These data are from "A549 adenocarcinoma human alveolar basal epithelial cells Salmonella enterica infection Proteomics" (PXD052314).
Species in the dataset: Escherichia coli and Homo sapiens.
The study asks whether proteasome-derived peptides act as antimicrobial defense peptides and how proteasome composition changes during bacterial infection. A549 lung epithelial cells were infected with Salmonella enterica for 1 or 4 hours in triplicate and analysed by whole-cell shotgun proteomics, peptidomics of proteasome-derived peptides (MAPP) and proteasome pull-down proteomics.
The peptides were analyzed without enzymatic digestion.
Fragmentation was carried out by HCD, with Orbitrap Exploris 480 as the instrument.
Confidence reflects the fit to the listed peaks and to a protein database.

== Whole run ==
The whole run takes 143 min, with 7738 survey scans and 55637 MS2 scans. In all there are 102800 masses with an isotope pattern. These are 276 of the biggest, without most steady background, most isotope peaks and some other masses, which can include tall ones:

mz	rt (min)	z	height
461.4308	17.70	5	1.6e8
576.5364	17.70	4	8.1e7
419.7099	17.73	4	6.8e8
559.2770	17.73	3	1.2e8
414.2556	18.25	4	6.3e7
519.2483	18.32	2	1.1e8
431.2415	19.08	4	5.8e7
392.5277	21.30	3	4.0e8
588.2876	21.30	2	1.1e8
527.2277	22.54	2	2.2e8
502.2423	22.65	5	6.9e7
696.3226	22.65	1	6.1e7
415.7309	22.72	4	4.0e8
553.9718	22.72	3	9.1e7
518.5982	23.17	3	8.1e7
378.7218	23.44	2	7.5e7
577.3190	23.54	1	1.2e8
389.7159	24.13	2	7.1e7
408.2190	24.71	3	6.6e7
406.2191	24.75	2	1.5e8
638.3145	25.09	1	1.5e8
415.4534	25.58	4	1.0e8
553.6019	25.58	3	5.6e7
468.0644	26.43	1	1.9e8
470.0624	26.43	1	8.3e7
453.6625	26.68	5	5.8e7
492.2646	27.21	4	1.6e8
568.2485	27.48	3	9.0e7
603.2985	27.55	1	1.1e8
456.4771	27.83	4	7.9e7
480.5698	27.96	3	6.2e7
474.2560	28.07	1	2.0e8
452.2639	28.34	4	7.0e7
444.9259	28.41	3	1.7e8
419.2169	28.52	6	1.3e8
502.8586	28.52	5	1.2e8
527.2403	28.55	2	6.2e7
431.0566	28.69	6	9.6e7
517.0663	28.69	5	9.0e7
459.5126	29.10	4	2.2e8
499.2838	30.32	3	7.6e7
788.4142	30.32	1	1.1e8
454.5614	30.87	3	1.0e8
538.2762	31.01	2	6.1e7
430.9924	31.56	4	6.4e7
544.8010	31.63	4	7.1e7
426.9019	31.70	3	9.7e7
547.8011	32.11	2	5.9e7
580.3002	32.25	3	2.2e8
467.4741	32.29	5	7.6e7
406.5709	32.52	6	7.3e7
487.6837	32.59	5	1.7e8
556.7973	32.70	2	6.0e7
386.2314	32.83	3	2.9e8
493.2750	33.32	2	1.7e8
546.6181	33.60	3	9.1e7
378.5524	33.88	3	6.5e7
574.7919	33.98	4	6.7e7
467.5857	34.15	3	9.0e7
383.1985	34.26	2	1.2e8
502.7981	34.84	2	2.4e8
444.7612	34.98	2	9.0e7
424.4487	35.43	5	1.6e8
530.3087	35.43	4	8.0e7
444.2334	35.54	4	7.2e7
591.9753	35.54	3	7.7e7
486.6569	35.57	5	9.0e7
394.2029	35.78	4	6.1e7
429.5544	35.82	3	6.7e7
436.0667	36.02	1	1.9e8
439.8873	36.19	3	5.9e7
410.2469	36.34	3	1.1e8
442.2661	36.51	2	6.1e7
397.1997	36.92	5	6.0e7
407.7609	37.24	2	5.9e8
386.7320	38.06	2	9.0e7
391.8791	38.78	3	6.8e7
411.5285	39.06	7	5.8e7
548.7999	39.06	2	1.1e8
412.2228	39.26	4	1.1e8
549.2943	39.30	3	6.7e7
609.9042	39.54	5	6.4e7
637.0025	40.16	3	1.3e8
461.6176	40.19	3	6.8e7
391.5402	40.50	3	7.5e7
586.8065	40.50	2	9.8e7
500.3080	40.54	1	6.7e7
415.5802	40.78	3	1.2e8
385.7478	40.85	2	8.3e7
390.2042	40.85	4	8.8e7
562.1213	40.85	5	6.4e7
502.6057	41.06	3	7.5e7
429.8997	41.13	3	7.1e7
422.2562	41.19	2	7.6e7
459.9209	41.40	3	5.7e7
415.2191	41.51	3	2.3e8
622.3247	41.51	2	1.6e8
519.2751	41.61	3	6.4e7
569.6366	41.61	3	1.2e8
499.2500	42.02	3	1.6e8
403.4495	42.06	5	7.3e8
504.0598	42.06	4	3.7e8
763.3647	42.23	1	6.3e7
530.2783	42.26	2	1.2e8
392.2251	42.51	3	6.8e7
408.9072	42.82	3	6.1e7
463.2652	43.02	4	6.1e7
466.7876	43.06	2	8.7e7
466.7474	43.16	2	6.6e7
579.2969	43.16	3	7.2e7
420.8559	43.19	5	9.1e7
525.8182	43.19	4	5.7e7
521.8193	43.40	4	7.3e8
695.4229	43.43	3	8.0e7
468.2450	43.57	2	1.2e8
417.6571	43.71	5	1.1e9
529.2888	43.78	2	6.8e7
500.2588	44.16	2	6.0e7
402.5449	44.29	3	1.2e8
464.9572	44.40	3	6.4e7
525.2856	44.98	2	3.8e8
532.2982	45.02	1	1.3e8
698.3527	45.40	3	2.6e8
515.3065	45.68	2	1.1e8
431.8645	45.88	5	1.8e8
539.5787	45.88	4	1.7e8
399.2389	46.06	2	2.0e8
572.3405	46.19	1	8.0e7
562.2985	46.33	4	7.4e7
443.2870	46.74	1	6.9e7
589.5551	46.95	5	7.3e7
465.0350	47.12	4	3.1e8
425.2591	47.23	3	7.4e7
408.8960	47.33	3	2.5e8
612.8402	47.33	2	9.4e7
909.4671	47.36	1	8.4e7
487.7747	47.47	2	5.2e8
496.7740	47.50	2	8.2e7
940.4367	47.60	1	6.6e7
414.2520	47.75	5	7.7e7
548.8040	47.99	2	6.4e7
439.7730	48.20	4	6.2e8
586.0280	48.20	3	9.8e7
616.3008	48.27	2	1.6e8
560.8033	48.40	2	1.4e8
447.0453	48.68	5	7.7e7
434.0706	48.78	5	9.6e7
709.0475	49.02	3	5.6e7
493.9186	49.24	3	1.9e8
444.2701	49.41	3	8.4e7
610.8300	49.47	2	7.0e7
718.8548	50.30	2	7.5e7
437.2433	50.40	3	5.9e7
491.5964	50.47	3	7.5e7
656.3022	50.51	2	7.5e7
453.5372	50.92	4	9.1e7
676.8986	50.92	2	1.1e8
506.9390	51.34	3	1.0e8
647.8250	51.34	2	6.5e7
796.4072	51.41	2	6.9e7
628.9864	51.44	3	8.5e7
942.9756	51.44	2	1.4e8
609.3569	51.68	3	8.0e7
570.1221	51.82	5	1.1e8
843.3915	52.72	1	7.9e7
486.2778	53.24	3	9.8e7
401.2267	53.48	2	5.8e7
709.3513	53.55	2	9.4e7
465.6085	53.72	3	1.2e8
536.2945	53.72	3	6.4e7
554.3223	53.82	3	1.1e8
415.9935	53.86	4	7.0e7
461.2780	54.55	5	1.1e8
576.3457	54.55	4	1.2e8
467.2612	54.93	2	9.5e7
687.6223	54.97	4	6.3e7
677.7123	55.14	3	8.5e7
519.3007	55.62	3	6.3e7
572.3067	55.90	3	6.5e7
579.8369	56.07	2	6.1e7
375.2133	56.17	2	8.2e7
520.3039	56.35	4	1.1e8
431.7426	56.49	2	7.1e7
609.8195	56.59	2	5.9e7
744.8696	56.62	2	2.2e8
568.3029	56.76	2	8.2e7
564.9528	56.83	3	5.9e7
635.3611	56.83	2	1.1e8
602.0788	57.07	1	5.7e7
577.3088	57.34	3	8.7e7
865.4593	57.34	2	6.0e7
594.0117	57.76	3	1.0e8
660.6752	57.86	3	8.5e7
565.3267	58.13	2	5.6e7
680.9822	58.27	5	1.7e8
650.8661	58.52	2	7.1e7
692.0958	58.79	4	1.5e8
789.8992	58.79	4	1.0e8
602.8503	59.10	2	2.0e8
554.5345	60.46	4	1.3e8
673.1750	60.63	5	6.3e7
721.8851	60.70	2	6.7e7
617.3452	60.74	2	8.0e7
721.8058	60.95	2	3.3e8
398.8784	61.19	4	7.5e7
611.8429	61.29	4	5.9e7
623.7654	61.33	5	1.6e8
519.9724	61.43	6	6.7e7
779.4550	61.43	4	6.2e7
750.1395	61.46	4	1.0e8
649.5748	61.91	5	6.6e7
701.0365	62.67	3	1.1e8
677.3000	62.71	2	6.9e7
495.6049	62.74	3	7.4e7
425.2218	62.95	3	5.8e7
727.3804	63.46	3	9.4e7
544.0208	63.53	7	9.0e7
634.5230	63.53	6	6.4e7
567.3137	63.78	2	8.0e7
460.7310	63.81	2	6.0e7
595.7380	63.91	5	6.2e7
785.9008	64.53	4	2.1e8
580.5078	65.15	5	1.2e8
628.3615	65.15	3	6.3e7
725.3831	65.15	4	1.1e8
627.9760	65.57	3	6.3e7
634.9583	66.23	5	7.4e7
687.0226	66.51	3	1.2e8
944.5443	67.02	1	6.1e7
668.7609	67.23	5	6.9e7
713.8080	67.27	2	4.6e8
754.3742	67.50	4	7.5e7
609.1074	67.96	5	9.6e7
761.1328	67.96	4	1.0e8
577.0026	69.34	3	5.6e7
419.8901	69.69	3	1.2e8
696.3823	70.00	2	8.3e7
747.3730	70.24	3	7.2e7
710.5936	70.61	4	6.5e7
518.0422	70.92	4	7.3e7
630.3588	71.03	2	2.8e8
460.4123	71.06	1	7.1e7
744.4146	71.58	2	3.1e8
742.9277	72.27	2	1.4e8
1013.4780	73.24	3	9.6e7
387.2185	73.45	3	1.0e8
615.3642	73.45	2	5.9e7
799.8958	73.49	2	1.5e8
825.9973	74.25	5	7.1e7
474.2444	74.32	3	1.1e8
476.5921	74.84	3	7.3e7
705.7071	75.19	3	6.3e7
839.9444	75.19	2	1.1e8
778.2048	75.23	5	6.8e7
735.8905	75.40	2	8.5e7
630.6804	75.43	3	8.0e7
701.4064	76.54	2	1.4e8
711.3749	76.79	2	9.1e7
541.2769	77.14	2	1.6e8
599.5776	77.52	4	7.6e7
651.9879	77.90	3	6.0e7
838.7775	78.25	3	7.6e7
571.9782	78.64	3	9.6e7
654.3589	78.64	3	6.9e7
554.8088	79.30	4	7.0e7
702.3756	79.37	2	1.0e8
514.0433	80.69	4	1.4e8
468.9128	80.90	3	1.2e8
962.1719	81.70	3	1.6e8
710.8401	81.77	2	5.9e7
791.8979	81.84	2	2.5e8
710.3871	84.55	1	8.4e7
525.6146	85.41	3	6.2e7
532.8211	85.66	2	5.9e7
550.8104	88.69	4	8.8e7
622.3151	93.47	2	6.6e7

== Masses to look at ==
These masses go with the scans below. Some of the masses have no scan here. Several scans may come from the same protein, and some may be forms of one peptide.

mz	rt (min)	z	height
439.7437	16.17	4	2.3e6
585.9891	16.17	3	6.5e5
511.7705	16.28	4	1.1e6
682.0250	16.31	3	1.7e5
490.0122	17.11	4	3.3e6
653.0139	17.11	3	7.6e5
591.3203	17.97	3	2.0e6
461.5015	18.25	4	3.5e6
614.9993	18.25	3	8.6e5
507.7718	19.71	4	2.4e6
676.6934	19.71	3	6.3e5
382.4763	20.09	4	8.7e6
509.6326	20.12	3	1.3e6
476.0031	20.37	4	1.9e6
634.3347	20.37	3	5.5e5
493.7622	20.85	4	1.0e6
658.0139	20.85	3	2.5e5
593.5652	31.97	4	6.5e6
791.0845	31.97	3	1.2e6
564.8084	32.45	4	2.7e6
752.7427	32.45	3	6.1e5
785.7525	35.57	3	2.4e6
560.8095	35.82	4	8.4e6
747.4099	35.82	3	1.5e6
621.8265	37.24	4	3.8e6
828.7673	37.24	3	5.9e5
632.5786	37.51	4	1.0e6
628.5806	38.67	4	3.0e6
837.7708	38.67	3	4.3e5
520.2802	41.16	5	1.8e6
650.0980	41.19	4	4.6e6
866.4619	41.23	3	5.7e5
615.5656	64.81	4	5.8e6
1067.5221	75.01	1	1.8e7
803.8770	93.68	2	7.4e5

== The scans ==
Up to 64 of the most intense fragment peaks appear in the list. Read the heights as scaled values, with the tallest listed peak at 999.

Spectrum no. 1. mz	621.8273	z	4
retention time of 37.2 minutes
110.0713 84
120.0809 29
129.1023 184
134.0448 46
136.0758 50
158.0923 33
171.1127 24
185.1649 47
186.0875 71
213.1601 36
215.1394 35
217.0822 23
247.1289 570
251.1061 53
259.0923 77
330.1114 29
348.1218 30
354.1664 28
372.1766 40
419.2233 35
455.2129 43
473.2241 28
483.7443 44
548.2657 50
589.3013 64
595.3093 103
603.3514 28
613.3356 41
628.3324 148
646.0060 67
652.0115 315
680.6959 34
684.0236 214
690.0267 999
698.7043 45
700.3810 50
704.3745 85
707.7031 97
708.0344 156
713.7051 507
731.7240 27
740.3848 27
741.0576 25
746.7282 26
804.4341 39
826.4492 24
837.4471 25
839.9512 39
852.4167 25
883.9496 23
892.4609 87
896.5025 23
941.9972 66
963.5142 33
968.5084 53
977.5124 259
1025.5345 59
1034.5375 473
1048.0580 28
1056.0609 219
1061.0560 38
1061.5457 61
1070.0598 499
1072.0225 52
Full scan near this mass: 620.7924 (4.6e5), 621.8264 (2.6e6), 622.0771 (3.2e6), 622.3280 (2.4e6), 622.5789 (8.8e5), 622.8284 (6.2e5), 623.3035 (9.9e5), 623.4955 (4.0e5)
Peak annotations:
134.04,y1
247.13,y2
217.08,b2
348.12,b3
589.30,b5
892.46,b16^2
595.31,b16^3
942.00,b17^2
628.33,b17^3
977.51,b18^2
652.01,b18^3
1034.54,b19^2
690.03,b19^3
1070.06,b20^2
713.71,b20^3
746.73,b21^3
330.11,b3-H2O
883.95,b16-NH3^2
968.51,b18-H2O^2
1025.53,b19-H2O^2
1061.06,b20-H2O^2
1061.55,b20-NH3^2
158.09,int AN-CO
171.11,int VA
185.16,int VL-CO
186.09,int AN
213.16,int VL
Rank 1: ESMIKKPRPTRAEGSDVANAVLD [90%]

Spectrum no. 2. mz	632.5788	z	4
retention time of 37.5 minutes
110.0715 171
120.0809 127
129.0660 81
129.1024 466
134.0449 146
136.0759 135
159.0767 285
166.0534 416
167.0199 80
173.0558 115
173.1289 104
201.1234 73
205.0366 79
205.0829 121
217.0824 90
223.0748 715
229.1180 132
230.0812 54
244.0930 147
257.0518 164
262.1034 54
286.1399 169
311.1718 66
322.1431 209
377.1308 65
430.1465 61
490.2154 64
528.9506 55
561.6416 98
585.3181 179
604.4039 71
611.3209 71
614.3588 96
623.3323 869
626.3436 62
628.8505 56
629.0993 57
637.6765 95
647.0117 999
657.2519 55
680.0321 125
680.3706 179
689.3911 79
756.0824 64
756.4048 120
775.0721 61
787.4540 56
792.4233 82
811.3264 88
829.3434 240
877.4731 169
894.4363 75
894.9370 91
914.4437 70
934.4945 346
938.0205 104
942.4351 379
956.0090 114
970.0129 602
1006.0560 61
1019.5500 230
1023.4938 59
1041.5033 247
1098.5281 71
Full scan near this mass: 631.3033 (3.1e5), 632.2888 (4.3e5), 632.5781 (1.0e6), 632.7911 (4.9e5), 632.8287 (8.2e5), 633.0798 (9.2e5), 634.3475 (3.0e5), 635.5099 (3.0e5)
Peak annotations:
134.04,y1
205.08,y2
262.10,y3
377.13,y4
490.22,y5
792.42,b14^2
561.64,b15^3
877.47,b16^2
585.32,b16^3
934.49,b17^2
623.33,b17^3
970.01,b18^2
647.01,b18^3
1019.55,b19^2
680.03,b19^3
775.07,b22^3
244.09,y3-H2O
129.07,int GA
173.06,int DG
201.12,int LD-CO
229.12,int LD
286.14,int DVA
680.37,b19^3 M+1
Rank 1: M(ox)IKKPRPTRAEGSDVANAVLDGAD [99%]

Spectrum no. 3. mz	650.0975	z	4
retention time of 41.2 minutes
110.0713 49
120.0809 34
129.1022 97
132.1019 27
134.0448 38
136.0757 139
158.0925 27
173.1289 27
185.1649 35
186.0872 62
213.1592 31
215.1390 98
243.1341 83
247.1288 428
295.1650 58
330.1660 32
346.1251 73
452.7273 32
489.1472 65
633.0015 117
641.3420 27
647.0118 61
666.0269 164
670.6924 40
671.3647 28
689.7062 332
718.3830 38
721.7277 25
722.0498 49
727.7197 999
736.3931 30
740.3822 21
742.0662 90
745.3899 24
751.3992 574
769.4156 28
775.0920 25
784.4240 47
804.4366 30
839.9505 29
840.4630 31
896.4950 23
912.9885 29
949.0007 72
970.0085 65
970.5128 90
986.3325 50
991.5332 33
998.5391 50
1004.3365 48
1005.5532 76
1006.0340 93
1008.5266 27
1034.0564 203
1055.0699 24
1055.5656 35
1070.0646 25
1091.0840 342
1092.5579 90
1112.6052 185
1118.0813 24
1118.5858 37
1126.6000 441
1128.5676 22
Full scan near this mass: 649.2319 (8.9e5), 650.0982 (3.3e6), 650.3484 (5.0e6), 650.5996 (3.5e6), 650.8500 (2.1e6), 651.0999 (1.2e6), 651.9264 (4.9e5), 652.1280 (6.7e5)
Relative to scan 1, this peptide measures about 113.08 Da heavier. Recurring here: scan 1's y1 and y2. Moved by the same mass, divided by the ion's charge: scan 1's b2 to 330.17 (b3 here), b16^2 to 949.00 (b17^2 here), b16^3 to 633.00 (b17^3 here), b17^2 to 998.54 (b18^2 here), b17^3 to 666.03 (b18^3 here).
Peak annotations:
134.04,y1
247.13,y2
243.13,b2
330.17,b3
949.00,b17^2
633.00,b17^3
998.54,b18^2
666.03,b18^3
1034.06,b19^2
689.71,b19^3
1091.08,b20^2
727.72,b20^3
1126.60,b21^2
751.40,b21^3
784.42,b22^3
1118.08,b21-NH3^2
215.14,a2
158.09,int AN-CO
185.16,int VL-CO
186.09,int AN
213.16,int VL
1118.59,b21-NH3^2 M+1
Rank 1: LESMIKKPRPTRAEGSDVANAVLD [90%]

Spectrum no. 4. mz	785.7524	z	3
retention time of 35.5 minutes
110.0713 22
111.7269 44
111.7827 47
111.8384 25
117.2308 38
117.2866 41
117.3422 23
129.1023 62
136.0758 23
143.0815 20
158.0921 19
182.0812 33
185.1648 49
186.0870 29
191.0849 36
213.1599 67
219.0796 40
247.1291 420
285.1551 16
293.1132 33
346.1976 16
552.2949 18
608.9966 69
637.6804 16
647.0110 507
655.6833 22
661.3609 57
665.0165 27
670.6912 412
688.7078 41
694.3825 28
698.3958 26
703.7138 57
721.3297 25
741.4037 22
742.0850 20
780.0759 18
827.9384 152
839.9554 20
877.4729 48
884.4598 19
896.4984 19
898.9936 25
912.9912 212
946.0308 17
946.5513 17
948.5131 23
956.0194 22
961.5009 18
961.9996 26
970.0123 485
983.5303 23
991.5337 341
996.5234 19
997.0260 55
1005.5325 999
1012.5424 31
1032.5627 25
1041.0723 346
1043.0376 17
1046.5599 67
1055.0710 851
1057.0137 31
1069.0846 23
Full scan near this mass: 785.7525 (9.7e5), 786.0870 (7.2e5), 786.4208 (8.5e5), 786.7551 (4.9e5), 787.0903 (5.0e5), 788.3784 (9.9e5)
Compared with scan 1, this peptide measures about 129.04 Da lighter. The peaks in common include that scan's y2. Shifted by that mass, divided by the ion's charge: scan 1's b3 to 219.08 (b2 here), b16^2 to 827.94 (b15^2 here), b17^2 to 877.47 (b16^2 here), b18^2 to 912.99 (b17^2 here), b19^2 to 970.01 (b18^2 here).
Peak annotations:
247.13,y2
346.20,y3
884.46,y17^2
1012.54,y19^2
1069.08,y20^2
219.08,b2
698.40,b12^2
827.94,b15^2
877.47,b16^2
912.99,b17^2
970.01,b18^2
1005.53,b19^2
1055.07,b20^2
961.50,b18-NH3^2
996.52,b19-H2O^2
997.03,b19-NH3^2
1046.56,b20-NH3^2
191.08,a2
780.08,prec-NH3^3
158.09,int AN-CO
185.16,int VL-CO
186.09,int AN
213.16,int VL
285.16,int VAN
962.00,b18-NH3^2 M+1
Rank 1: SMIKKPRPTRAEGSDVANAVLD [99%]

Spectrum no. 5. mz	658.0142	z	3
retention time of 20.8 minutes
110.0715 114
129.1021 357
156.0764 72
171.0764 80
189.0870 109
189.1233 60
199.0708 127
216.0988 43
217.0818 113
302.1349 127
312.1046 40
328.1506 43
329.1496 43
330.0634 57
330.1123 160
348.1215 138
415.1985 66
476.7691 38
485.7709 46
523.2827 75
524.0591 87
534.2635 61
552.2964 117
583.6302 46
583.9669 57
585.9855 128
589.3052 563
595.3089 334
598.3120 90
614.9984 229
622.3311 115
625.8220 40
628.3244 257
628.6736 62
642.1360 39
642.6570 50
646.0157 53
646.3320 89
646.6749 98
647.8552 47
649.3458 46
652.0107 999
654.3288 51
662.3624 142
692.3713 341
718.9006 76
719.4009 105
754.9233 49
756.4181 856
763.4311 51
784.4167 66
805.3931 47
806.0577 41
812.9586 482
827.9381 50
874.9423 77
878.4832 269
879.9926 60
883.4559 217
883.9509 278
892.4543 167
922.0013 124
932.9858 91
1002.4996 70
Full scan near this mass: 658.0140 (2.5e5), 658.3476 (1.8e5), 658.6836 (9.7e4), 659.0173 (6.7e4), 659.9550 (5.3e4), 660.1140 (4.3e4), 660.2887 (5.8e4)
Relative to scan 1, this peptide measures about 512.26 Da lighter. Shared peaks include that scan's b2, b3, b5 and b16^2.
Peak annotations:
189.12,y2
1002.50,y10
628.32,y12^2
692.37,y13^2
756.42,y14^2
812.96,y15^2
878.48,y16^2
585.99,y16^3
922.00,y17^2
615.00,y17^3
217.08,b2
348.12,b3
589.31,b5
485.77,b8^2
892.45,b16^2
199.07,b2-H2O
330.11,b3-H2O
476.77,b8-H2O^2
883.46,b16-H2O^2
883.95,b16-NH3^2
932.99,b17-H2O^2
189.09,a2
652.01,prec-H2O^3
302.13,int SDV
Rank 1: ESMIKKPRPTRAEGSDVA [90%]

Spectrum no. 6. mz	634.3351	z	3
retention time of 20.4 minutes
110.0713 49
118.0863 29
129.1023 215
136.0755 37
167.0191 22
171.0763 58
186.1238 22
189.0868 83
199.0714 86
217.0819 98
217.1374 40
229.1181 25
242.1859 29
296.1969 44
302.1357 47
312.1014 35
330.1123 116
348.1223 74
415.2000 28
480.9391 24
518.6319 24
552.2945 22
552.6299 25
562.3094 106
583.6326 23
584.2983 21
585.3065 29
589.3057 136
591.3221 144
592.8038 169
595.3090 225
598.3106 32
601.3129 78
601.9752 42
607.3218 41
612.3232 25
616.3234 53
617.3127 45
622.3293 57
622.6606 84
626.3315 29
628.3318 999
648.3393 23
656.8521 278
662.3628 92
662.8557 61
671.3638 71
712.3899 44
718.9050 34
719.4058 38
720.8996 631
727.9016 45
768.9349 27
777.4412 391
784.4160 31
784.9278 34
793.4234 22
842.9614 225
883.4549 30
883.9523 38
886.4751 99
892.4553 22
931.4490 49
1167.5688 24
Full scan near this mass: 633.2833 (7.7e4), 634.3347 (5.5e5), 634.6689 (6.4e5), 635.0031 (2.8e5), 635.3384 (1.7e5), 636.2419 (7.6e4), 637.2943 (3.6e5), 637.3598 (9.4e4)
Relative to scan 5, this peptide measures about 71.04 Da lighter. Shared peaks include scan 5's b2, b3, b5 and b16^2. Moved by the same mass, divided by the ion's charge: scan 5's y2 to 118.09 (y1 here), y10 to 931.45 (y9 here), y12^2 to 592.80 (y11^2 here), y13^2 to 656.85 (y12^2 here), y14^2 to 720.90 (y13^2 here).
Peak annotations:
118.09,y1
931.45,y9
592.80,y11^2
656.85,y12^2
720.90,y13^2
777.44,y14^2
518.63,y14^3
842.96,y15^2
562.31,y15^3
886.48,y16^2
591.32,y16^3
217.08,b2
348.12,b3
589.31,b5
892.46,b16^2
302.14,y3-H2O
1167.57,y11-NH3
648.34,y12-NH3^2
712.39,y13-NH3^2
768.93,y14-NH3^2
199.07,b2-H2O
330.11,b3-H2O
883.45,b16-H2O^2
883.95,b16-NH3^2
189.09,a2
628.33,prec-H2O^3
242.19,int IK
Rank 1: ESMIKKPRPTRAEGSDV [99%]

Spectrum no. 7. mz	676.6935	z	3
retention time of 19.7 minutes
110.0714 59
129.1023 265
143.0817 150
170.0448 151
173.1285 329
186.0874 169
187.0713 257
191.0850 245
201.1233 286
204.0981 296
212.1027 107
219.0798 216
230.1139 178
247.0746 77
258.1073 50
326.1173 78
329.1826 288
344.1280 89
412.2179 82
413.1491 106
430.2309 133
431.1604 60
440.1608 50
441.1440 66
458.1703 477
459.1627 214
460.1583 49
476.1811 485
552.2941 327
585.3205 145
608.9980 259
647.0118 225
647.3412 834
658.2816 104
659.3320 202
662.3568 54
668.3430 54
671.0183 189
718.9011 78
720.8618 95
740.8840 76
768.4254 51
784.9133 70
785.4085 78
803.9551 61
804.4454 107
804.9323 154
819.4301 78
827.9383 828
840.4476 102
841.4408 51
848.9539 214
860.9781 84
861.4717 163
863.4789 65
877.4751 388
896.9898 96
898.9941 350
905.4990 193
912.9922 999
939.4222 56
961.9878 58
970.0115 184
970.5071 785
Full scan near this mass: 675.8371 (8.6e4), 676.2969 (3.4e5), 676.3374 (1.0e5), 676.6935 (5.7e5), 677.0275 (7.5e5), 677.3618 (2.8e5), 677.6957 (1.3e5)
Against scan 4, the neutral mass is about 327.18 Da lighter. The peaks in common include scan 4's b2, b15^2, b16^2, b17^2 and b18^2. Shifted by that mass, divided by the ion's charge: scan 4's y17^2 to 720.86 (y14^2 here), y19^2 to 848.95 (y16^2 here), y20^2 to 905.50 (y17^2 here).
Peak annotations:
204.10,y2
720.86,y14^2
784.91,y15^2
848.95,y16^2
905.50,y17^2
219.08,b2
827.94,b15^2
877.48,b16^2
912.99,b17^2
970.01,b18^2
186.09,y2-H2O
187.07,y2-NH3
258.11,y3-NH3
840.45,y16-NH3^2
896.99,y17-NH3^2
819.43,b15-NH3^2
191.09,a2
671.02,prec-NH3^3
785.41,y15^2 M+1
Rank 1: SMIKKPRPTRAEGSDVANA [90%]

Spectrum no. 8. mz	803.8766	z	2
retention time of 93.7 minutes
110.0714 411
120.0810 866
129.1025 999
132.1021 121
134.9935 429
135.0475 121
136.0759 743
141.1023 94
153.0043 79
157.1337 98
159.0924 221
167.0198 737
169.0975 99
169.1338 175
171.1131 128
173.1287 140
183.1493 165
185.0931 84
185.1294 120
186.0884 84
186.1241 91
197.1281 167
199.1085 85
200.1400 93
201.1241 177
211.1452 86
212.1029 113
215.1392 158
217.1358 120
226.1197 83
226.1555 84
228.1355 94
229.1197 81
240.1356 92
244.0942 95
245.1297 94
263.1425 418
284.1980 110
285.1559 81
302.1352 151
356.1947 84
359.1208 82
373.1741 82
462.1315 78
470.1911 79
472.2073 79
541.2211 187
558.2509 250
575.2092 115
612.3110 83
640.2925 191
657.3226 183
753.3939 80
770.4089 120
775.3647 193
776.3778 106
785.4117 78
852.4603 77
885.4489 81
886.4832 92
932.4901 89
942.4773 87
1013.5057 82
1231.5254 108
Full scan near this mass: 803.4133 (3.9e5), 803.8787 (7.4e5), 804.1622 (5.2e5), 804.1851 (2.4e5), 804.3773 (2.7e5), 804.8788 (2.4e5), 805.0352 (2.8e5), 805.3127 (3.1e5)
Peak annotations:
132.10,y1
263.14,y2
302.14,b3
373.17,b4
558.25,b6
657.32,b7
770.41,b8
885.45,b9
1013.51,b11
1231.53,b13
470.19,b5-NH3
541.22,b6-NH3
640.29,b7-NH3
Rank 1: SDVANAVLDGADCIML [99%]

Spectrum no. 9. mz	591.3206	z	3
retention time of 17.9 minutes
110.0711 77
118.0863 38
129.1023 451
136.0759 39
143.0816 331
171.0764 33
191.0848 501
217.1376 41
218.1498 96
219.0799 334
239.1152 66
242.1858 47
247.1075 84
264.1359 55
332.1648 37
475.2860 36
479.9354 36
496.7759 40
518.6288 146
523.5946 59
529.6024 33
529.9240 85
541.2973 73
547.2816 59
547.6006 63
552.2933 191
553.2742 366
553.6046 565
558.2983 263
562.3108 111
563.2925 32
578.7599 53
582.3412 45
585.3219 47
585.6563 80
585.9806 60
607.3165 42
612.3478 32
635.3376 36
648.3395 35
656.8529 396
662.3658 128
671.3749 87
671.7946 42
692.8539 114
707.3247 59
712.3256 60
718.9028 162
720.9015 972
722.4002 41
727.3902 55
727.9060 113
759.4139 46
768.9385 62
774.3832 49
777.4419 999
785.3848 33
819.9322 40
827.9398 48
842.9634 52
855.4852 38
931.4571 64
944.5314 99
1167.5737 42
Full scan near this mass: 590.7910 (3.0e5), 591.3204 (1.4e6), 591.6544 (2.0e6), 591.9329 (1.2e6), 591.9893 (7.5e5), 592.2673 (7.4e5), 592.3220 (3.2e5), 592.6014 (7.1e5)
Compared with scan 6, this peptide measures about 129.04 Da lighter. Recurring here: scan 6's y1, y9, y12^2, y13^2, y14^2, y14^3, y15^2 and y15^3. Moved by the same mass, divided by the ion's charge: scan 6's b3 to 219.08 (b2 here), b16^2 to 827.94 (b15^2 here).
Peak annotations:
118.09,y1
931.46,y9
656.85,y12^2
720.90,y13^2
777.44,y14^2
518.63,y14^3
842.96,y15^2
562.31,y15^3
219.08,b2
332.16,b3
827.94,b15^2
1167.57,y11-NH3
648.34,y12-NH3^2
191.08,a2
585.32,prec-H2O^3
242.19,int IK
585.66,prec-H2O^3 M+1
Rank 1: SMIKKPRPTRAEGSDV [90%]

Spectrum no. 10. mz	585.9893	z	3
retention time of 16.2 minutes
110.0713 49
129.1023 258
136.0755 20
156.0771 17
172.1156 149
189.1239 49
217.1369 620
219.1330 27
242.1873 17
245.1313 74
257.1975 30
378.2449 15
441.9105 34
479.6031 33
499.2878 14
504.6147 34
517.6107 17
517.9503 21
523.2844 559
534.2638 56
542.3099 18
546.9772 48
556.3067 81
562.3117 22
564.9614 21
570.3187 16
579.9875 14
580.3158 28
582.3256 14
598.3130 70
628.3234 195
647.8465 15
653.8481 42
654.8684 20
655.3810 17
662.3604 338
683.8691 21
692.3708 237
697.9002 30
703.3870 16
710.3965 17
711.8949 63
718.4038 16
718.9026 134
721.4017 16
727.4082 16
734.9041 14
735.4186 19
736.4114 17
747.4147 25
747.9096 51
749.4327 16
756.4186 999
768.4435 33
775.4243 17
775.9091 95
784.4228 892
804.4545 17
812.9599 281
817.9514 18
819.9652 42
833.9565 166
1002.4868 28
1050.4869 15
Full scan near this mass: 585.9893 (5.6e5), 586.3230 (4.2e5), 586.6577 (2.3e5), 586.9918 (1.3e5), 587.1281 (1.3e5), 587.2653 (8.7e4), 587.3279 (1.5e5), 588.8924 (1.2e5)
Relative to scan 5, the neutral mass is about 216.07 Da lighter. Shared peaks include that scan's y2, y10, y12^2, y13^2, y14^2 and y15^2. Moved by the same mass, divided by the ion's charge: scan 5's b16^2 to 784.42 (b14^2 here).
Peak annotations:
189.12,y2
1002.49,y10
628.32,y12^2
692.37,y13^2
756.42,y14^2
504.61,y14^3
812.96,y15^2
542.31,y15^3
245.13,b2
784.42,b14^2
833.96,b15^2
747.41,y14-H2O^2
747.91,y14-NH3^2
804.45,y15-NH3^2
775.42,b14-H2O^2
775.91,b14-NH3^2
217.14,a2
579.99,prec-H2O^3
580.32,prec-NH3^3
242.19,int IK
257.20,int KK
Rank 1: MIKKPRPTRAEGSDVA [90%]

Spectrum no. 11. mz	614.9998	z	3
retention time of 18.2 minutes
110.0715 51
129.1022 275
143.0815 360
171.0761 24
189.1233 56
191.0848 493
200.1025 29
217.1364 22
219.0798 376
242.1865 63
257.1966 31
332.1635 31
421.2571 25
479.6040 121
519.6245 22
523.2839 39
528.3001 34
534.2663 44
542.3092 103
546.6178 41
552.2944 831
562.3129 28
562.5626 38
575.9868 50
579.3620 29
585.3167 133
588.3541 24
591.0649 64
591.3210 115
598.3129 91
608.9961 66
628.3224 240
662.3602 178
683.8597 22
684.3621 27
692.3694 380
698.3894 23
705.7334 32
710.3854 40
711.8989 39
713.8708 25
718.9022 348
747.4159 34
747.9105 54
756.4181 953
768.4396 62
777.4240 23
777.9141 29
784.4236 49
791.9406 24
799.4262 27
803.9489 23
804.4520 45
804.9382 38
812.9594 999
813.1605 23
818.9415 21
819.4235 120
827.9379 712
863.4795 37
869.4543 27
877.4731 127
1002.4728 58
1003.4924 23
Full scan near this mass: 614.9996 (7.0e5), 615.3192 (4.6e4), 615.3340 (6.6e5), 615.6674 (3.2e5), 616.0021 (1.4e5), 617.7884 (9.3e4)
Relative to scan 9, this peptide measures about 71.04 Da heavier. Recurring here: scan 9's b2, b3 and b15^2. Moved by the same mass, divided by the ion's charge: scan 9's y1 to 189.12 (y2 here), y12^2 to 692.37 (y13^2 here), y13^2 to 756.42 (y14^2 here), y14^2 to 812.96 (y15^2 here), y14^3 to 542.31 (y15^3 here).
Peak annotations:
189.12,y2
628.32,y12^2
692.37,y13^2
756.42,y14^2
812.96,y15^2
542.31,y15^3
219.08,b2
332.16,b3
588.35,b5
421.26,b7^2
827.94,b15^2
877.47,b16^2
683.86,y13-NH3^2
747.42,y14-H2O^2
747.91,y14-NH3^2
803.95,y15-H2O^2
804.45,y15-NH3^2
819.42,b15-NH3^2
191.08,a2
609.00,prec-H2O^3
242.19,int IK
257.20,int KK
684.36,y13-NH3^2 M+1
Rank 1: SMIKKPRPTRAEGSDVA [98%]

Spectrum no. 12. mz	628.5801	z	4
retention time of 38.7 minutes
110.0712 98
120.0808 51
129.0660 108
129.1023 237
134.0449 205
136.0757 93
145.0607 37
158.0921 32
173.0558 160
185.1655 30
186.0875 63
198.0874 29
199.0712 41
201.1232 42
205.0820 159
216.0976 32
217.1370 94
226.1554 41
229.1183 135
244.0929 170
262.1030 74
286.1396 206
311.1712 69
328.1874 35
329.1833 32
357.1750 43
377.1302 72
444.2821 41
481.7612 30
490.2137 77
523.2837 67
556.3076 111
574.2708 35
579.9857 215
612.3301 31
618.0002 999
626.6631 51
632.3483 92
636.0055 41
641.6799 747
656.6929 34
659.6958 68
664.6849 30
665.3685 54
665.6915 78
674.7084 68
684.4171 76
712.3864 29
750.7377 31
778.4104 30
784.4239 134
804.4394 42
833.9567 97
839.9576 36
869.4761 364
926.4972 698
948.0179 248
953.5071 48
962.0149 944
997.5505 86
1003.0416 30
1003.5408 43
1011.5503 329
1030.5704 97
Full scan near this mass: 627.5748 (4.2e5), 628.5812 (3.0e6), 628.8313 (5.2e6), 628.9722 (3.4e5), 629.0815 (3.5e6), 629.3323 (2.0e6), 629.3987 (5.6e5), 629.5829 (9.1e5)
Relative to scan 2, this peptide measures about 15.99 Da lighter. Shared peaks include scan 2's y1, y2, y3, y4 and y5. Shifted by that mass, divided by the ion's charge: that scan's b14^2 to 784.42, b15^3 to 556.31, b16^2 to 869.48, b16^3 to 579.99, b17^2 to 926.50.
Peak annotations:
134.04,y1
205.08,y2
262.10,y3
377.13,y4
490.21,y5
784.42,b14^2
523.28,b14^3
833.96,b15^2
556.31,b15^3
869.48,b16^2
579.99,b16^3
926.50,b17^2
618.00,b17^3
962.01,b18^2
641.68,b18^3
1011.55,b19^2
674.71,b19^3
750.74,b21^3
244.09,y3-H2O
953.51,b18-NH3^2
1003.04,b19-NH3^2
217.14,a2
129.07,int GA
145.06,int GS
158.09,int AN-CO
173.06,int DG
186.09,int AN
201.12,int LD-CO
226.16,int KP
229.12,int LD
286.14,int DVA
328.19,int VLD
357.18,int LDGA
1003.54,b19-NH3^2 M+1
Rank 1: MIKKPRPTRAEGSDVANAVLDGAD [90%]

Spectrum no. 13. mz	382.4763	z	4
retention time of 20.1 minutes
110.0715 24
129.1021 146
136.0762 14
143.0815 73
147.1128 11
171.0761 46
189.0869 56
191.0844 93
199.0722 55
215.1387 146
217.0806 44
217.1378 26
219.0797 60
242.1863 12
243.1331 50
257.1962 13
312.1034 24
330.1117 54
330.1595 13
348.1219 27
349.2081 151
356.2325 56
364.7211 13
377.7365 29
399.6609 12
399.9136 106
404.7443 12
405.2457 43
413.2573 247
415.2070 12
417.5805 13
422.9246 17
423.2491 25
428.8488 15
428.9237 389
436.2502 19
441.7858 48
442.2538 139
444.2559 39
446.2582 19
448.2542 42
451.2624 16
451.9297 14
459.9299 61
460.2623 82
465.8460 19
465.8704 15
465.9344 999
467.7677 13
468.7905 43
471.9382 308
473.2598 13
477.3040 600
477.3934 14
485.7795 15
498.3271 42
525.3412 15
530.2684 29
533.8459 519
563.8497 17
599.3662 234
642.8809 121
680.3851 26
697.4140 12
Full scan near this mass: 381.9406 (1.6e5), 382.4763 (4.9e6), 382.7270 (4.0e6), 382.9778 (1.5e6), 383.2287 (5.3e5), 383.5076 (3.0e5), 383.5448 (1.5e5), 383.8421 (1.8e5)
Peak annotations:
444.26,y4
697.41,y6
349.21,y6^2
413.26,y7^2
477.30,y8^2
533.85,y9^2
356.23,y9^3
599.37,y10^2
399.91,y10^3
642.88,y11^2
428.92,y11^3
471.94,y12^3
243.13,b2
680.39,y6-NH3
404.74,y7-NH3^2
468.79,y8-NH3^2
215.14,a2
189.09,int ES-CO
191.08,int SM-CO
199.07,int ES-H2O
217.08,int ES
219.08,int SM
242.19,int IK
257.20,int KK
330.11,int ESM-H2O
348.12,int ESM
460.26,int SMIK
Rank 1: LESMIKKPRPTRA [99%]

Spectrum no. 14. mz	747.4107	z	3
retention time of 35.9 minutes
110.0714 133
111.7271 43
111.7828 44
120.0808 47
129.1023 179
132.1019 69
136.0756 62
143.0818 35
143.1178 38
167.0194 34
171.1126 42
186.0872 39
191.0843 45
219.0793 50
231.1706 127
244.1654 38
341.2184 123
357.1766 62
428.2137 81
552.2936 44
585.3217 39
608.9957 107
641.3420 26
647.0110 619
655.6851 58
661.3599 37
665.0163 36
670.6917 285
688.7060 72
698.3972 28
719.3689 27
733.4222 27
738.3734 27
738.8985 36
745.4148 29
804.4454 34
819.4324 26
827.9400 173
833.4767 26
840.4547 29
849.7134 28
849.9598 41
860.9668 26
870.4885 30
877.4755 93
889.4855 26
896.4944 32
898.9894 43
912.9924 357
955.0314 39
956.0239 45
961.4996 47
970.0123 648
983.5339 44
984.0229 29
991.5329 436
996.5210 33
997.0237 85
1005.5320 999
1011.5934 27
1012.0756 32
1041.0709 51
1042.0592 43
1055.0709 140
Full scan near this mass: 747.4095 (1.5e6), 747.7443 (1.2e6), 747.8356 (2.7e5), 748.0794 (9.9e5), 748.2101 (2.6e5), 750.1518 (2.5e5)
Relative to scan 4, this peptide measures about 115.03 Da lighter. The peaks in common include that scan's b2, b12^2, b15^2, b16^2, b17^2, b18^2, b19^2 and b20^2. Shifted by that mass, divided by the ion's charge: scan 4's y2 to 132.10 (y1 here), y3 to 231.17 (y2 here), y19^2 to 955.03 (y18^2 here).
Peak annotations:
132.10,y1
231.17,y2
955.03,y18^2
219.08,b2
698.40,b12^2
827.94,b15^2
877.48,b16^2
912.99,b17^2
970.01,b18^2
1005.53,b19^2
1055.07,b20^2
819.43,b15-NH3^2
961.50,b18-NH3^2
996.52,b19-H2O^2
997.02,b19-NH3^2
191.08,a2
143.12,int VA-CO
171.11,int VA
186.09,int AN
Rank 1: SMIKKPRPTRAEGSDVANAVL [90%]

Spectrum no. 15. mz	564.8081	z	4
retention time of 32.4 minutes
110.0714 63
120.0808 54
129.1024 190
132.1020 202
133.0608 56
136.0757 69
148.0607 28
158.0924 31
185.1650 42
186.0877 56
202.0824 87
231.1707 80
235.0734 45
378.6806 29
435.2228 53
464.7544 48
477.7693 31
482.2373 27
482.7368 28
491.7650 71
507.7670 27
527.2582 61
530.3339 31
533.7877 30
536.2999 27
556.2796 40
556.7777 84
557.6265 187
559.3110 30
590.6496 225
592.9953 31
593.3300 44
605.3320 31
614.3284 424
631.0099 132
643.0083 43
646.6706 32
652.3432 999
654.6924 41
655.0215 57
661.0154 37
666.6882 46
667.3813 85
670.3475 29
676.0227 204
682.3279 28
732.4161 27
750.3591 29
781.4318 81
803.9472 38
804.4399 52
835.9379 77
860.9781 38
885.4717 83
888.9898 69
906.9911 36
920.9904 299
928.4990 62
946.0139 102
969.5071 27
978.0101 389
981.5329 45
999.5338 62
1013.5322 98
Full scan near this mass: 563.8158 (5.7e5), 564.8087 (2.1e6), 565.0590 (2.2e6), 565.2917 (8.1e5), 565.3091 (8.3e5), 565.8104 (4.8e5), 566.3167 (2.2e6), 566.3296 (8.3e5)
Compared with scan 14, the neutral mass is about 15.99 Da heavier. Recurring here: scan 14's y1 and y2. Shifted by that mass, divided by the ion's charge: scan 14's b2 to 235.07, b15^2 to 835.94, b16^2 to 885.47, b17^2 to 920.99, b18^2 to 978.01.
Peak annotations:
132.10,y1
231.17,y2
235.07,b2
835.94,b15^2
557.63,b15^3
885.47,b16^2
590.65,b16^3
920.99,b17^2
614.33,b17^3
978.01,b18^2
652.34,b18^3
1013.53,b19^2
676.02,b19^3
969.51,b18-NH3^2
158.09,int AN-CO
186.09,int AN
Rank 1: SM(ox)IKKPRPTRAEGSDVANAVL [90%]

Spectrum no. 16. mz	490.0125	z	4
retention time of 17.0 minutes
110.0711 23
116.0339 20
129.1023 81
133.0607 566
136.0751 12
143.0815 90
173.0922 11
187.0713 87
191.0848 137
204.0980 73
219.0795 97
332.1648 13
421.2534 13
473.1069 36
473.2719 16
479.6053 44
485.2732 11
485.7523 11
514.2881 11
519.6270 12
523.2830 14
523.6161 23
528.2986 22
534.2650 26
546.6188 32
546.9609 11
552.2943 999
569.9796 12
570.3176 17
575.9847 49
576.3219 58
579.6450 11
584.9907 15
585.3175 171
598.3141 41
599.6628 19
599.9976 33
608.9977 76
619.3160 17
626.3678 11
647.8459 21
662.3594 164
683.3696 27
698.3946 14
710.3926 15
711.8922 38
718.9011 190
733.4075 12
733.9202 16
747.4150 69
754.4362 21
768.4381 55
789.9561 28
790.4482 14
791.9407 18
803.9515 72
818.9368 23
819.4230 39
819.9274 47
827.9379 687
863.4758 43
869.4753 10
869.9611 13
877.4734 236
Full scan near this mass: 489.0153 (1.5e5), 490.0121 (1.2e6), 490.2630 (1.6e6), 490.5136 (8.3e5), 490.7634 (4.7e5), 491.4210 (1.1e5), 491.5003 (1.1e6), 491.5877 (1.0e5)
Against scan 7, this peptide measures about 71.04 Da lighter. Shared peaks include that scan's b2, b15^2 and b16^2. Shifted by that mass: that scan's y2 to 133.06 (y1 here).
Peak annotations:
133.06,y1
204.10,y2
219.08,b2
332.16,b3
421.25,b7^2
698.39,b12^2
827.94,b15^2
552.29,b15^3
877.47,b16^2
585.32,b16^3
609.00,b17^3
116.03,y1-NH3
187.07,y2-NH3
818.94,b15-H2O^2
819.42,b15-NH3^2
191.08,a2
485.75,prec-NH3^4
819.93,b15-NH3^2 M+1
Rank 1: SMIKKPRPTRAEGSDVAN [90%]

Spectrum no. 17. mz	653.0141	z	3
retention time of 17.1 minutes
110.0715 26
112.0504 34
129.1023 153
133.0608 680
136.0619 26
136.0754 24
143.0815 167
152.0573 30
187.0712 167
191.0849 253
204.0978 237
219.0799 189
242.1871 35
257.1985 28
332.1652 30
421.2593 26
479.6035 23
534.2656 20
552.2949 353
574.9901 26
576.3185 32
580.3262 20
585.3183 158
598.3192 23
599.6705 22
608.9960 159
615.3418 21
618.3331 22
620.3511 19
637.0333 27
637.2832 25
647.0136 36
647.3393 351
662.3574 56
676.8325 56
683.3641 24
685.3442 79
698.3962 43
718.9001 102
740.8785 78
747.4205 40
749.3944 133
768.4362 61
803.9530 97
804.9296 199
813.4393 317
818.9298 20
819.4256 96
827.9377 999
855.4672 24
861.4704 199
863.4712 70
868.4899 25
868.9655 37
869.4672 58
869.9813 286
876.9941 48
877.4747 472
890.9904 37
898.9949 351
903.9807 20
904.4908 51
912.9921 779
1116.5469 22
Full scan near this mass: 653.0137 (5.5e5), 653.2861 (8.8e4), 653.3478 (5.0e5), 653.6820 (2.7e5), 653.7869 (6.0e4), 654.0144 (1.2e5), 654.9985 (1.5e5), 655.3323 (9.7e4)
The same neutral mass as scan 16, at another charge and at about the same time. The peaks in common include scan 16's b2, b3, b7^2, b12^2, b15^2, b16^2, y1 and y2.
Peak annotations:
133.06,y1
204.10,y2
685.34,y13^2
749.39,y14^2
813.44,y15^2
869.98,y16^2
580.33,y16^3
219.08,b2
332.17,b3
421.26,b7^2
698.40,b12^2
827.94,b15^2
877.47,b16^2
912.99,b17^2
187.07,y2-NH3
676.83,y13-NH3^2
740.88,y14-NH3^2
804.93,y15-NH3^2
861.47,y16-NH3^2
818.93,b15-H2O^2
819.43,b15-NH3^2
868.97,b16-NH3^2
903.98,b17-H2O^2
191.08,a2
647.01,prec-H2O^3
647.34,prec-NH3^3
242.19,int IK
257.20,int KK
869.47,b16-NH3^2 M+1
Rank 1: SMIKKPRPTRAEGSDVAN [99%]

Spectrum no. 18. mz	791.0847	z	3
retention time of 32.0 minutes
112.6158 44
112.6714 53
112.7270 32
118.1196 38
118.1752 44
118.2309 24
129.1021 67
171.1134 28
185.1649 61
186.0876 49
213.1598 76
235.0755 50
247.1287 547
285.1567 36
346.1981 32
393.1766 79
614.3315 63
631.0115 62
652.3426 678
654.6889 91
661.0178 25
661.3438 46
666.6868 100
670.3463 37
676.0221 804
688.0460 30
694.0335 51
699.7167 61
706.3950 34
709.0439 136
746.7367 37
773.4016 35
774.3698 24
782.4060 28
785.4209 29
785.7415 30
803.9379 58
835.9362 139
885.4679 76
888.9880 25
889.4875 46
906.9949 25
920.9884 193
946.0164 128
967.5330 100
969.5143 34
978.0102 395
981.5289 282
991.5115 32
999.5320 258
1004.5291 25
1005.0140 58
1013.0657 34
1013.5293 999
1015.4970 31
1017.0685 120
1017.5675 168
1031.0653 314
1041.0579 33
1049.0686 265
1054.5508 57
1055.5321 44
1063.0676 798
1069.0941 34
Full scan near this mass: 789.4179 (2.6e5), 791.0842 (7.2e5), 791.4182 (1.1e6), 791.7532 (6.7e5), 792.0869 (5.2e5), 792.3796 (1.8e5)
Relative to scan 4, the neutral mass is about 16.00 Da heavier. Shared peaks include that scan's y2, y3 and y20^2. Shifted by that mass, divided by the ion's charge: that scan's b2 to 235.08, b12^2 to 706.40, b15^2 to 835.94, b16^2 to 885.47, b17^2 to 920.99.
Peak annotations:
247.13,y2
346.20,y3
1069.09,y20^2
235.08,b2
706.40,b12^2
835.94,b15^2
885.47,b16^2
920.99,b17^2
978.01,b18^2
1013.53,b19^2
1063.07,b20^2
1004.53,b19-H2O^2
1005.01,b19-NH3^2
1054.55,b20-NH3^2
171.11,int VA
185.16,int VL-CO
186.09,int AN
213.16,int VL
285.16,int VAN
Rank 1: SM(ox)IKKPRPTRAEGSDVANAVLD [90%]

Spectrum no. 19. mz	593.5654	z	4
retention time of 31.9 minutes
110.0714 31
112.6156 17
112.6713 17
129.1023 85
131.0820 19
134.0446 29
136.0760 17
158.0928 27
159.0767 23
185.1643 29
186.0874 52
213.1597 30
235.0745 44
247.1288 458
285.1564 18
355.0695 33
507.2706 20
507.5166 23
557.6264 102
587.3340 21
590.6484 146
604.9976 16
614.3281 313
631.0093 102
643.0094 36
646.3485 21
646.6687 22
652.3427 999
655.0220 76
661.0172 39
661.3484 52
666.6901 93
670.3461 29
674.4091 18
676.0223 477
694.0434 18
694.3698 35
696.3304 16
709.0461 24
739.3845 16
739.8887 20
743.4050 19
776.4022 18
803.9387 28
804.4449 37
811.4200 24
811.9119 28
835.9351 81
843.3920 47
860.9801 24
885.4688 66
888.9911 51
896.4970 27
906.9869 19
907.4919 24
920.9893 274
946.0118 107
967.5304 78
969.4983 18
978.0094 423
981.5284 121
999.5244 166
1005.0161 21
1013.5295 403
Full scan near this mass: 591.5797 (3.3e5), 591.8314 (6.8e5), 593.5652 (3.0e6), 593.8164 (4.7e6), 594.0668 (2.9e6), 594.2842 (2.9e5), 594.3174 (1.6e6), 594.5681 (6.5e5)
The same neutral mass as scan 18, at another charge and at about the same time. Recurring here: scan 18's b2, b15^2, b16^2, b17^2, b18^2, b19^2 and y2.
Peak annotations:
134.04,y1
247.13,y2
235.07,b2
835.94,b15^2
557.63,b15^3
885.47,b16^2
590.65,b16^3
920.99,b17^2
614.33,b17^3
978.01,b18^2
652.34,b18^3
1013.53,b19^2
676.02,b19^3
709.05,b20^3
969.50,b18-NH3^2
1005.02,b19-NH3^2
158.09,int AN-CO
185.16,int VL-CO
186.09,int AN
213.16,int VL
285.16,int VAN
Rank 1: SM(ox)IKKPRPTRAEGSDVANAVLD [90%]

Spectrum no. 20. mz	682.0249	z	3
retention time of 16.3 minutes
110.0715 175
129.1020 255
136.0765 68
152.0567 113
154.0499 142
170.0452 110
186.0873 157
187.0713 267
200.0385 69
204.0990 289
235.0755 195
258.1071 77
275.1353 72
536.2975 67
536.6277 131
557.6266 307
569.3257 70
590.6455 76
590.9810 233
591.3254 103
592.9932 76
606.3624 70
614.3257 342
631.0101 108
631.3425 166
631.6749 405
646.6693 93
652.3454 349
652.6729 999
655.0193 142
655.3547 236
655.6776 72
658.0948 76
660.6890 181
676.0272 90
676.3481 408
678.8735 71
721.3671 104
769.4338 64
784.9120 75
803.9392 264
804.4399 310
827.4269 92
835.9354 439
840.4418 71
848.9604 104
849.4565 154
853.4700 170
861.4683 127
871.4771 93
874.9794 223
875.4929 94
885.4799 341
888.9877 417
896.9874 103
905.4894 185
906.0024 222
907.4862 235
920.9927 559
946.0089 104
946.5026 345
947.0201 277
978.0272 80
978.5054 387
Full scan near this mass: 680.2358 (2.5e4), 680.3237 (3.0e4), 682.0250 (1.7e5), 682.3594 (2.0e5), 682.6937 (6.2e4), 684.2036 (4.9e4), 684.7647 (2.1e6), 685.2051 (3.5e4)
Relative to scan 7, this peptide measures about 15.99 Da heavier. The peaks in common include that scan's y2, y15^2, y16^2 and y17^2. Shifted by that mass, divided by the ion's charge: scan 7's b2 to 235.08, b15^2 to 835.94, b16^2 to 885.48, b17^2 to 920.99, b18^2 to 978.03.
Peak annotations:
204.10,y2
275.14,y3
784.91,y15^2
848.96,y16^2
905.49,y17^2
235.08,b2
606.36,b10^2
835.94,b15^2
885.48,b16^2
920.99,b17^2
978.03,b18^2
186.09,y2-H2O
187.07,y2-NH3
258.11,y3-NH3
840.44,y16-NH3^2
896.99,y17-NH3^2
827.43,b15-NH3^2
676.03,prec-H2O^3
676.35,prec-NH3^3
849.46,y16^2 M+1
Rank 1: SM(ox)IKKPRPTRAEGSDVANA [90%]

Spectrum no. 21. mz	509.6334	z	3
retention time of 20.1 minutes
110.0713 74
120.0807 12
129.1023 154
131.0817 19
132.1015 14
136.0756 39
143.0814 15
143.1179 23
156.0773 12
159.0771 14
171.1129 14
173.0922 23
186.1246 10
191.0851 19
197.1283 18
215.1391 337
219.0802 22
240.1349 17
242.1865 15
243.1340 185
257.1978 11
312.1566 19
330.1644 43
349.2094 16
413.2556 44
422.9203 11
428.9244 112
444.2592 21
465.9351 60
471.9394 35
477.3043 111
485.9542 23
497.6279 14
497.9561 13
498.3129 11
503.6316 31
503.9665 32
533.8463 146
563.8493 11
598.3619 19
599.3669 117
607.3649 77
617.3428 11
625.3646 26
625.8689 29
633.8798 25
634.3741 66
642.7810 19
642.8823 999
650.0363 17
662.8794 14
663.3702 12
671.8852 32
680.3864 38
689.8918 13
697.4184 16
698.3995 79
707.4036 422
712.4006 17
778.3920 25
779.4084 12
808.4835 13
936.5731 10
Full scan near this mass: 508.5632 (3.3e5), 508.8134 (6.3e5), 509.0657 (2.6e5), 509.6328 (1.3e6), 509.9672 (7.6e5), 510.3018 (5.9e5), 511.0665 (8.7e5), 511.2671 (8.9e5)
The same neutral mass as scan 13, in a different charge state and at about the same time. Recurring here: scan 13's y6^2, y7^2, y8^2, y9^2, y10^2, y11^2, y11^3 and y12^3.
Peak annotations:
444.26,y4
349.21,y6^2
413.26,y7^2
477.30,y8^2
533.85,y9^2
599.37,y10^2
642.88,y11^2
428.92,y11^3
707.40,y12^2
471.94,y12^3
243.13,b2
330.16,b3
680.39,y6-NH3
808.48,y7-NH3
936.57,y8-NH3
633.88,y11-H2O^2
634.37,y11-NH3^2
698.40,y12-H2O^2
312.16,b3-H2O
215.14,a2
503.63,prec-H2O^3
191.09,int SM-CO
219.08,int SM
242.19,int IK
257.20,int KK
503.97,prec-H2O^3 M+1
Rank 1: LESMIKKPRPTRA [99%]

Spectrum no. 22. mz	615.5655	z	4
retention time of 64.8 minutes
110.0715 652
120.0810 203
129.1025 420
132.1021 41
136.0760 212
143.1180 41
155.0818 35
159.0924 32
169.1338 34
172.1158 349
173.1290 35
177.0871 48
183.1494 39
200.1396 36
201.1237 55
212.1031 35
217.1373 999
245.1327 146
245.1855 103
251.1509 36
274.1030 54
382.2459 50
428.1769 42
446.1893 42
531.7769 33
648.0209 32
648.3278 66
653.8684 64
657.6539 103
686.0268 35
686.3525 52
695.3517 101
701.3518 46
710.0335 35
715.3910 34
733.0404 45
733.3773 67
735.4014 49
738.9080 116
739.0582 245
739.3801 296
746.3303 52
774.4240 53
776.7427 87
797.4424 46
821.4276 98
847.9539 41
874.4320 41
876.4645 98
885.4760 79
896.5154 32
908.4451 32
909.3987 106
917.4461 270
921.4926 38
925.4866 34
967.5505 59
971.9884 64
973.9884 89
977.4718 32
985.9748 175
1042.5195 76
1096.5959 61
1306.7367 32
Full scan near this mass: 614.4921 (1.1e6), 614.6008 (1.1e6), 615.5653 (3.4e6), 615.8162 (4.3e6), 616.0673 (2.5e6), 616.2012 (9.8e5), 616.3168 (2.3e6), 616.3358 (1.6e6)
Peak annotations:
132.10,y1
245.19,y2
382.25,y3
797.44,y6
896.52,y7
967.55,y8
1096.60,y9
1306.74,y11
653.87,y11^2
735.40,y12^2
821.43,y14^2
885.48,y15^2
648.02,y17^3
710.03,y19^3
776.74,y21^3
245.13,b2
876.46,y15-H2O^2
217.14,a2
173.13,int LS-CO
200.14,int AK
201.12,int LS
251.15,int HL
274.10,int SGE
110.07,H immonium
136.08,Y immonium
Rank 1: MLSGETAKGDYPLEAVRMQHLI [99%]

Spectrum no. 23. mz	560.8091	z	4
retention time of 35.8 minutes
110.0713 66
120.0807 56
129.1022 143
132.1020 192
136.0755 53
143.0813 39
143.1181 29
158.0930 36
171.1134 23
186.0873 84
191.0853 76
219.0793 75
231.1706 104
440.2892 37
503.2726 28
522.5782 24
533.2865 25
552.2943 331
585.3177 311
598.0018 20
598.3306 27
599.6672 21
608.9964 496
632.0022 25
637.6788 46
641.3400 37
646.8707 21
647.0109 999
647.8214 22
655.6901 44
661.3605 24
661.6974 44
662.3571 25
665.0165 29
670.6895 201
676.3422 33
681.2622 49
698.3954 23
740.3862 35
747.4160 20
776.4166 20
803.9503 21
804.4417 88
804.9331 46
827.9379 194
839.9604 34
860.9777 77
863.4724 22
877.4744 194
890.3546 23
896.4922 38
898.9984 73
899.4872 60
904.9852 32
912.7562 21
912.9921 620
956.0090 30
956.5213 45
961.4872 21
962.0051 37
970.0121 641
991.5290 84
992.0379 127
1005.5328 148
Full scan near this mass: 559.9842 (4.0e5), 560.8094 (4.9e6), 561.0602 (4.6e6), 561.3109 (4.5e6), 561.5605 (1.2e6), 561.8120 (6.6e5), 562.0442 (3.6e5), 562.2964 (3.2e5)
The same neutral mass as scan 14, in a different charge state and at about the same time. Shared peaks include that scan's b12^2, b15^2, b16^2, b17^2, b18^2, b19^2, y1 and y2.
Peak annotations:
132.10,y1
231.17,y2
219.08,b2
698.40,b12^2
827.94,b15^2
552.29,b15^3
877.47,b16^2
585.32,b16^3
912.99,b17^2
609.00,b17^3
970.01,b18^2
647.01,b18^3
1005.53,b19^2
670.69,b19^3
191.09,a2
747.42,prec^3
143.12,int VA-CO
158.09,int AN-CO
171.11,int VA
186.09,int AN
Rank 1: SMIKKPRPTRAEGSDVANAVL [90%]

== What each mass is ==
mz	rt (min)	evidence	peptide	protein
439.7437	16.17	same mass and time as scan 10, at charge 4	MIKKPRPTRAEGSDVA	PKM
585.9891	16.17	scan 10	MIKKPRPTRAEGSDVA	PKM
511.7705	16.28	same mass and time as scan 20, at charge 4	SM(ox)IKKPRPTRAEGSDVANA	PKM
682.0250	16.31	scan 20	SM(ox)IKKPRPTRAEGSDVANA	PKM
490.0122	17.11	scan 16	SMIKKPRPTRAEGSDVAN	PKM
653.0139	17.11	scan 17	SMIKKPRPTRAEGSDVAN	PKM
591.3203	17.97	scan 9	SMIKKPRPTRAEGSDV	PKM
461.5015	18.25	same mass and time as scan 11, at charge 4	SMIKKPRPTRAEGSDVA	PKM
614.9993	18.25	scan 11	SMIKKPRPTRAEGSDVA	PKM
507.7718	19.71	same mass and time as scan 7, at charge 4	SMIKKPRPTRAEGSDVANA	PKM
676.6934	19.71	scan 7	SMIKKPRPTRAEGSDVANA	PKM
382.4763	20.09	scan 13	LESMIKKPRPTRA	PKM
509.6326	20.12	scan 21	LESMIKKPRPTRA	PKM
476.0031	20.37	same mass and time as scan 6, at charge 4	ESMIKKPRPTRAEGSDV	PKM
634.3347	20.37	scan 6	ESMIKKPRPTRAEGSDV	PKM
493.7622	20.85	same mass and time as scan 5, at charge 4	ESMIKKPRPTRAEGSDVA	PKM
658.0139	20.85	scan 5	ESMIKKPRPTRAEGSDVA	PKM
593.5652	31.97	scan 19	SM(ox)IKKPRPTRAEGSDVANAVLD	PKM
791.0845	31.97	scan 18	SM(ox)IKKPRPTRAEGSDVANAVLD	PKM
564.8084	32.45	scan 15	SM(ox)IKKPRPTRAEGSDVANAVL	PKM
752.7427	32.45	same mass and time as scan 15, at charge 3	SM(ox)IKKPRPTRAEGSDVANAVL	PKM
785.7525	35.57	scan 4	SMIKKPRPTRAEGSDVANAVLD	PKM
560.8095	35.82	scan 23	SMIKKPRPTRAEGSDVANAVL	PKM
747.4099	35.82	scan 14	SMIKKPRPTRAEGSDVANAVL	PKM
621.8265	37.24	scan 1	ESMIKKPRPTRAEGSDVANAVLD	PKM
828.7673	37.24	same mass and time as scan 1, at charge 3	ESMIKKPRPTRAEGSDVANAVLD	PKM
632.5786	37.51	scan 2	M(ox)IKKPRPTRAEGSDVANAVLDGAD	PKM
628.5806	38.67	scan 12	MIKKPRPTRAEGSDVANAVLDGAD	PKM
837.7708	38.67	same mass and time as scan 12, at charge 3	MIKKPRPTRAEGSDVANAVLDGAD	PKM
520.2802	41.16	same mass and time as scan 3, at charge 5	LESMIKKPRPTRAEGSDVANAVLD	PKM
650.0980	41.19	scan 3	LESMIKKPRPTRAEGSDVANAVLD	PKM
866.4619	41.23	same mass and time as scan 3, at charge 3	LESMIKKPRPTRAEGSDVANAVLD	PKM
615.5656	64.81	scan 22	MLSGETAKGDYPLEAVRMQHLI	PKM
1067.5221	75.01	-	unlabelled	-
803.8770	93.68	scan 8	SDVANAVLDGADCIML	PKM (or a close relative)

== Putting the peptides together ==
- Scans 1, 2, 3, 4, 5, 6, 7, 8, 9, 10, 11, 12, 13, 14, 15, 16, 17, 18, 19, 20, 21, 22 and 23: 15 peptides of Pyruvate kinase PKM (PKM, P14618). These scans cover residues 331-381 of its 531 residues. 1 of the peptides could also come from a close relative.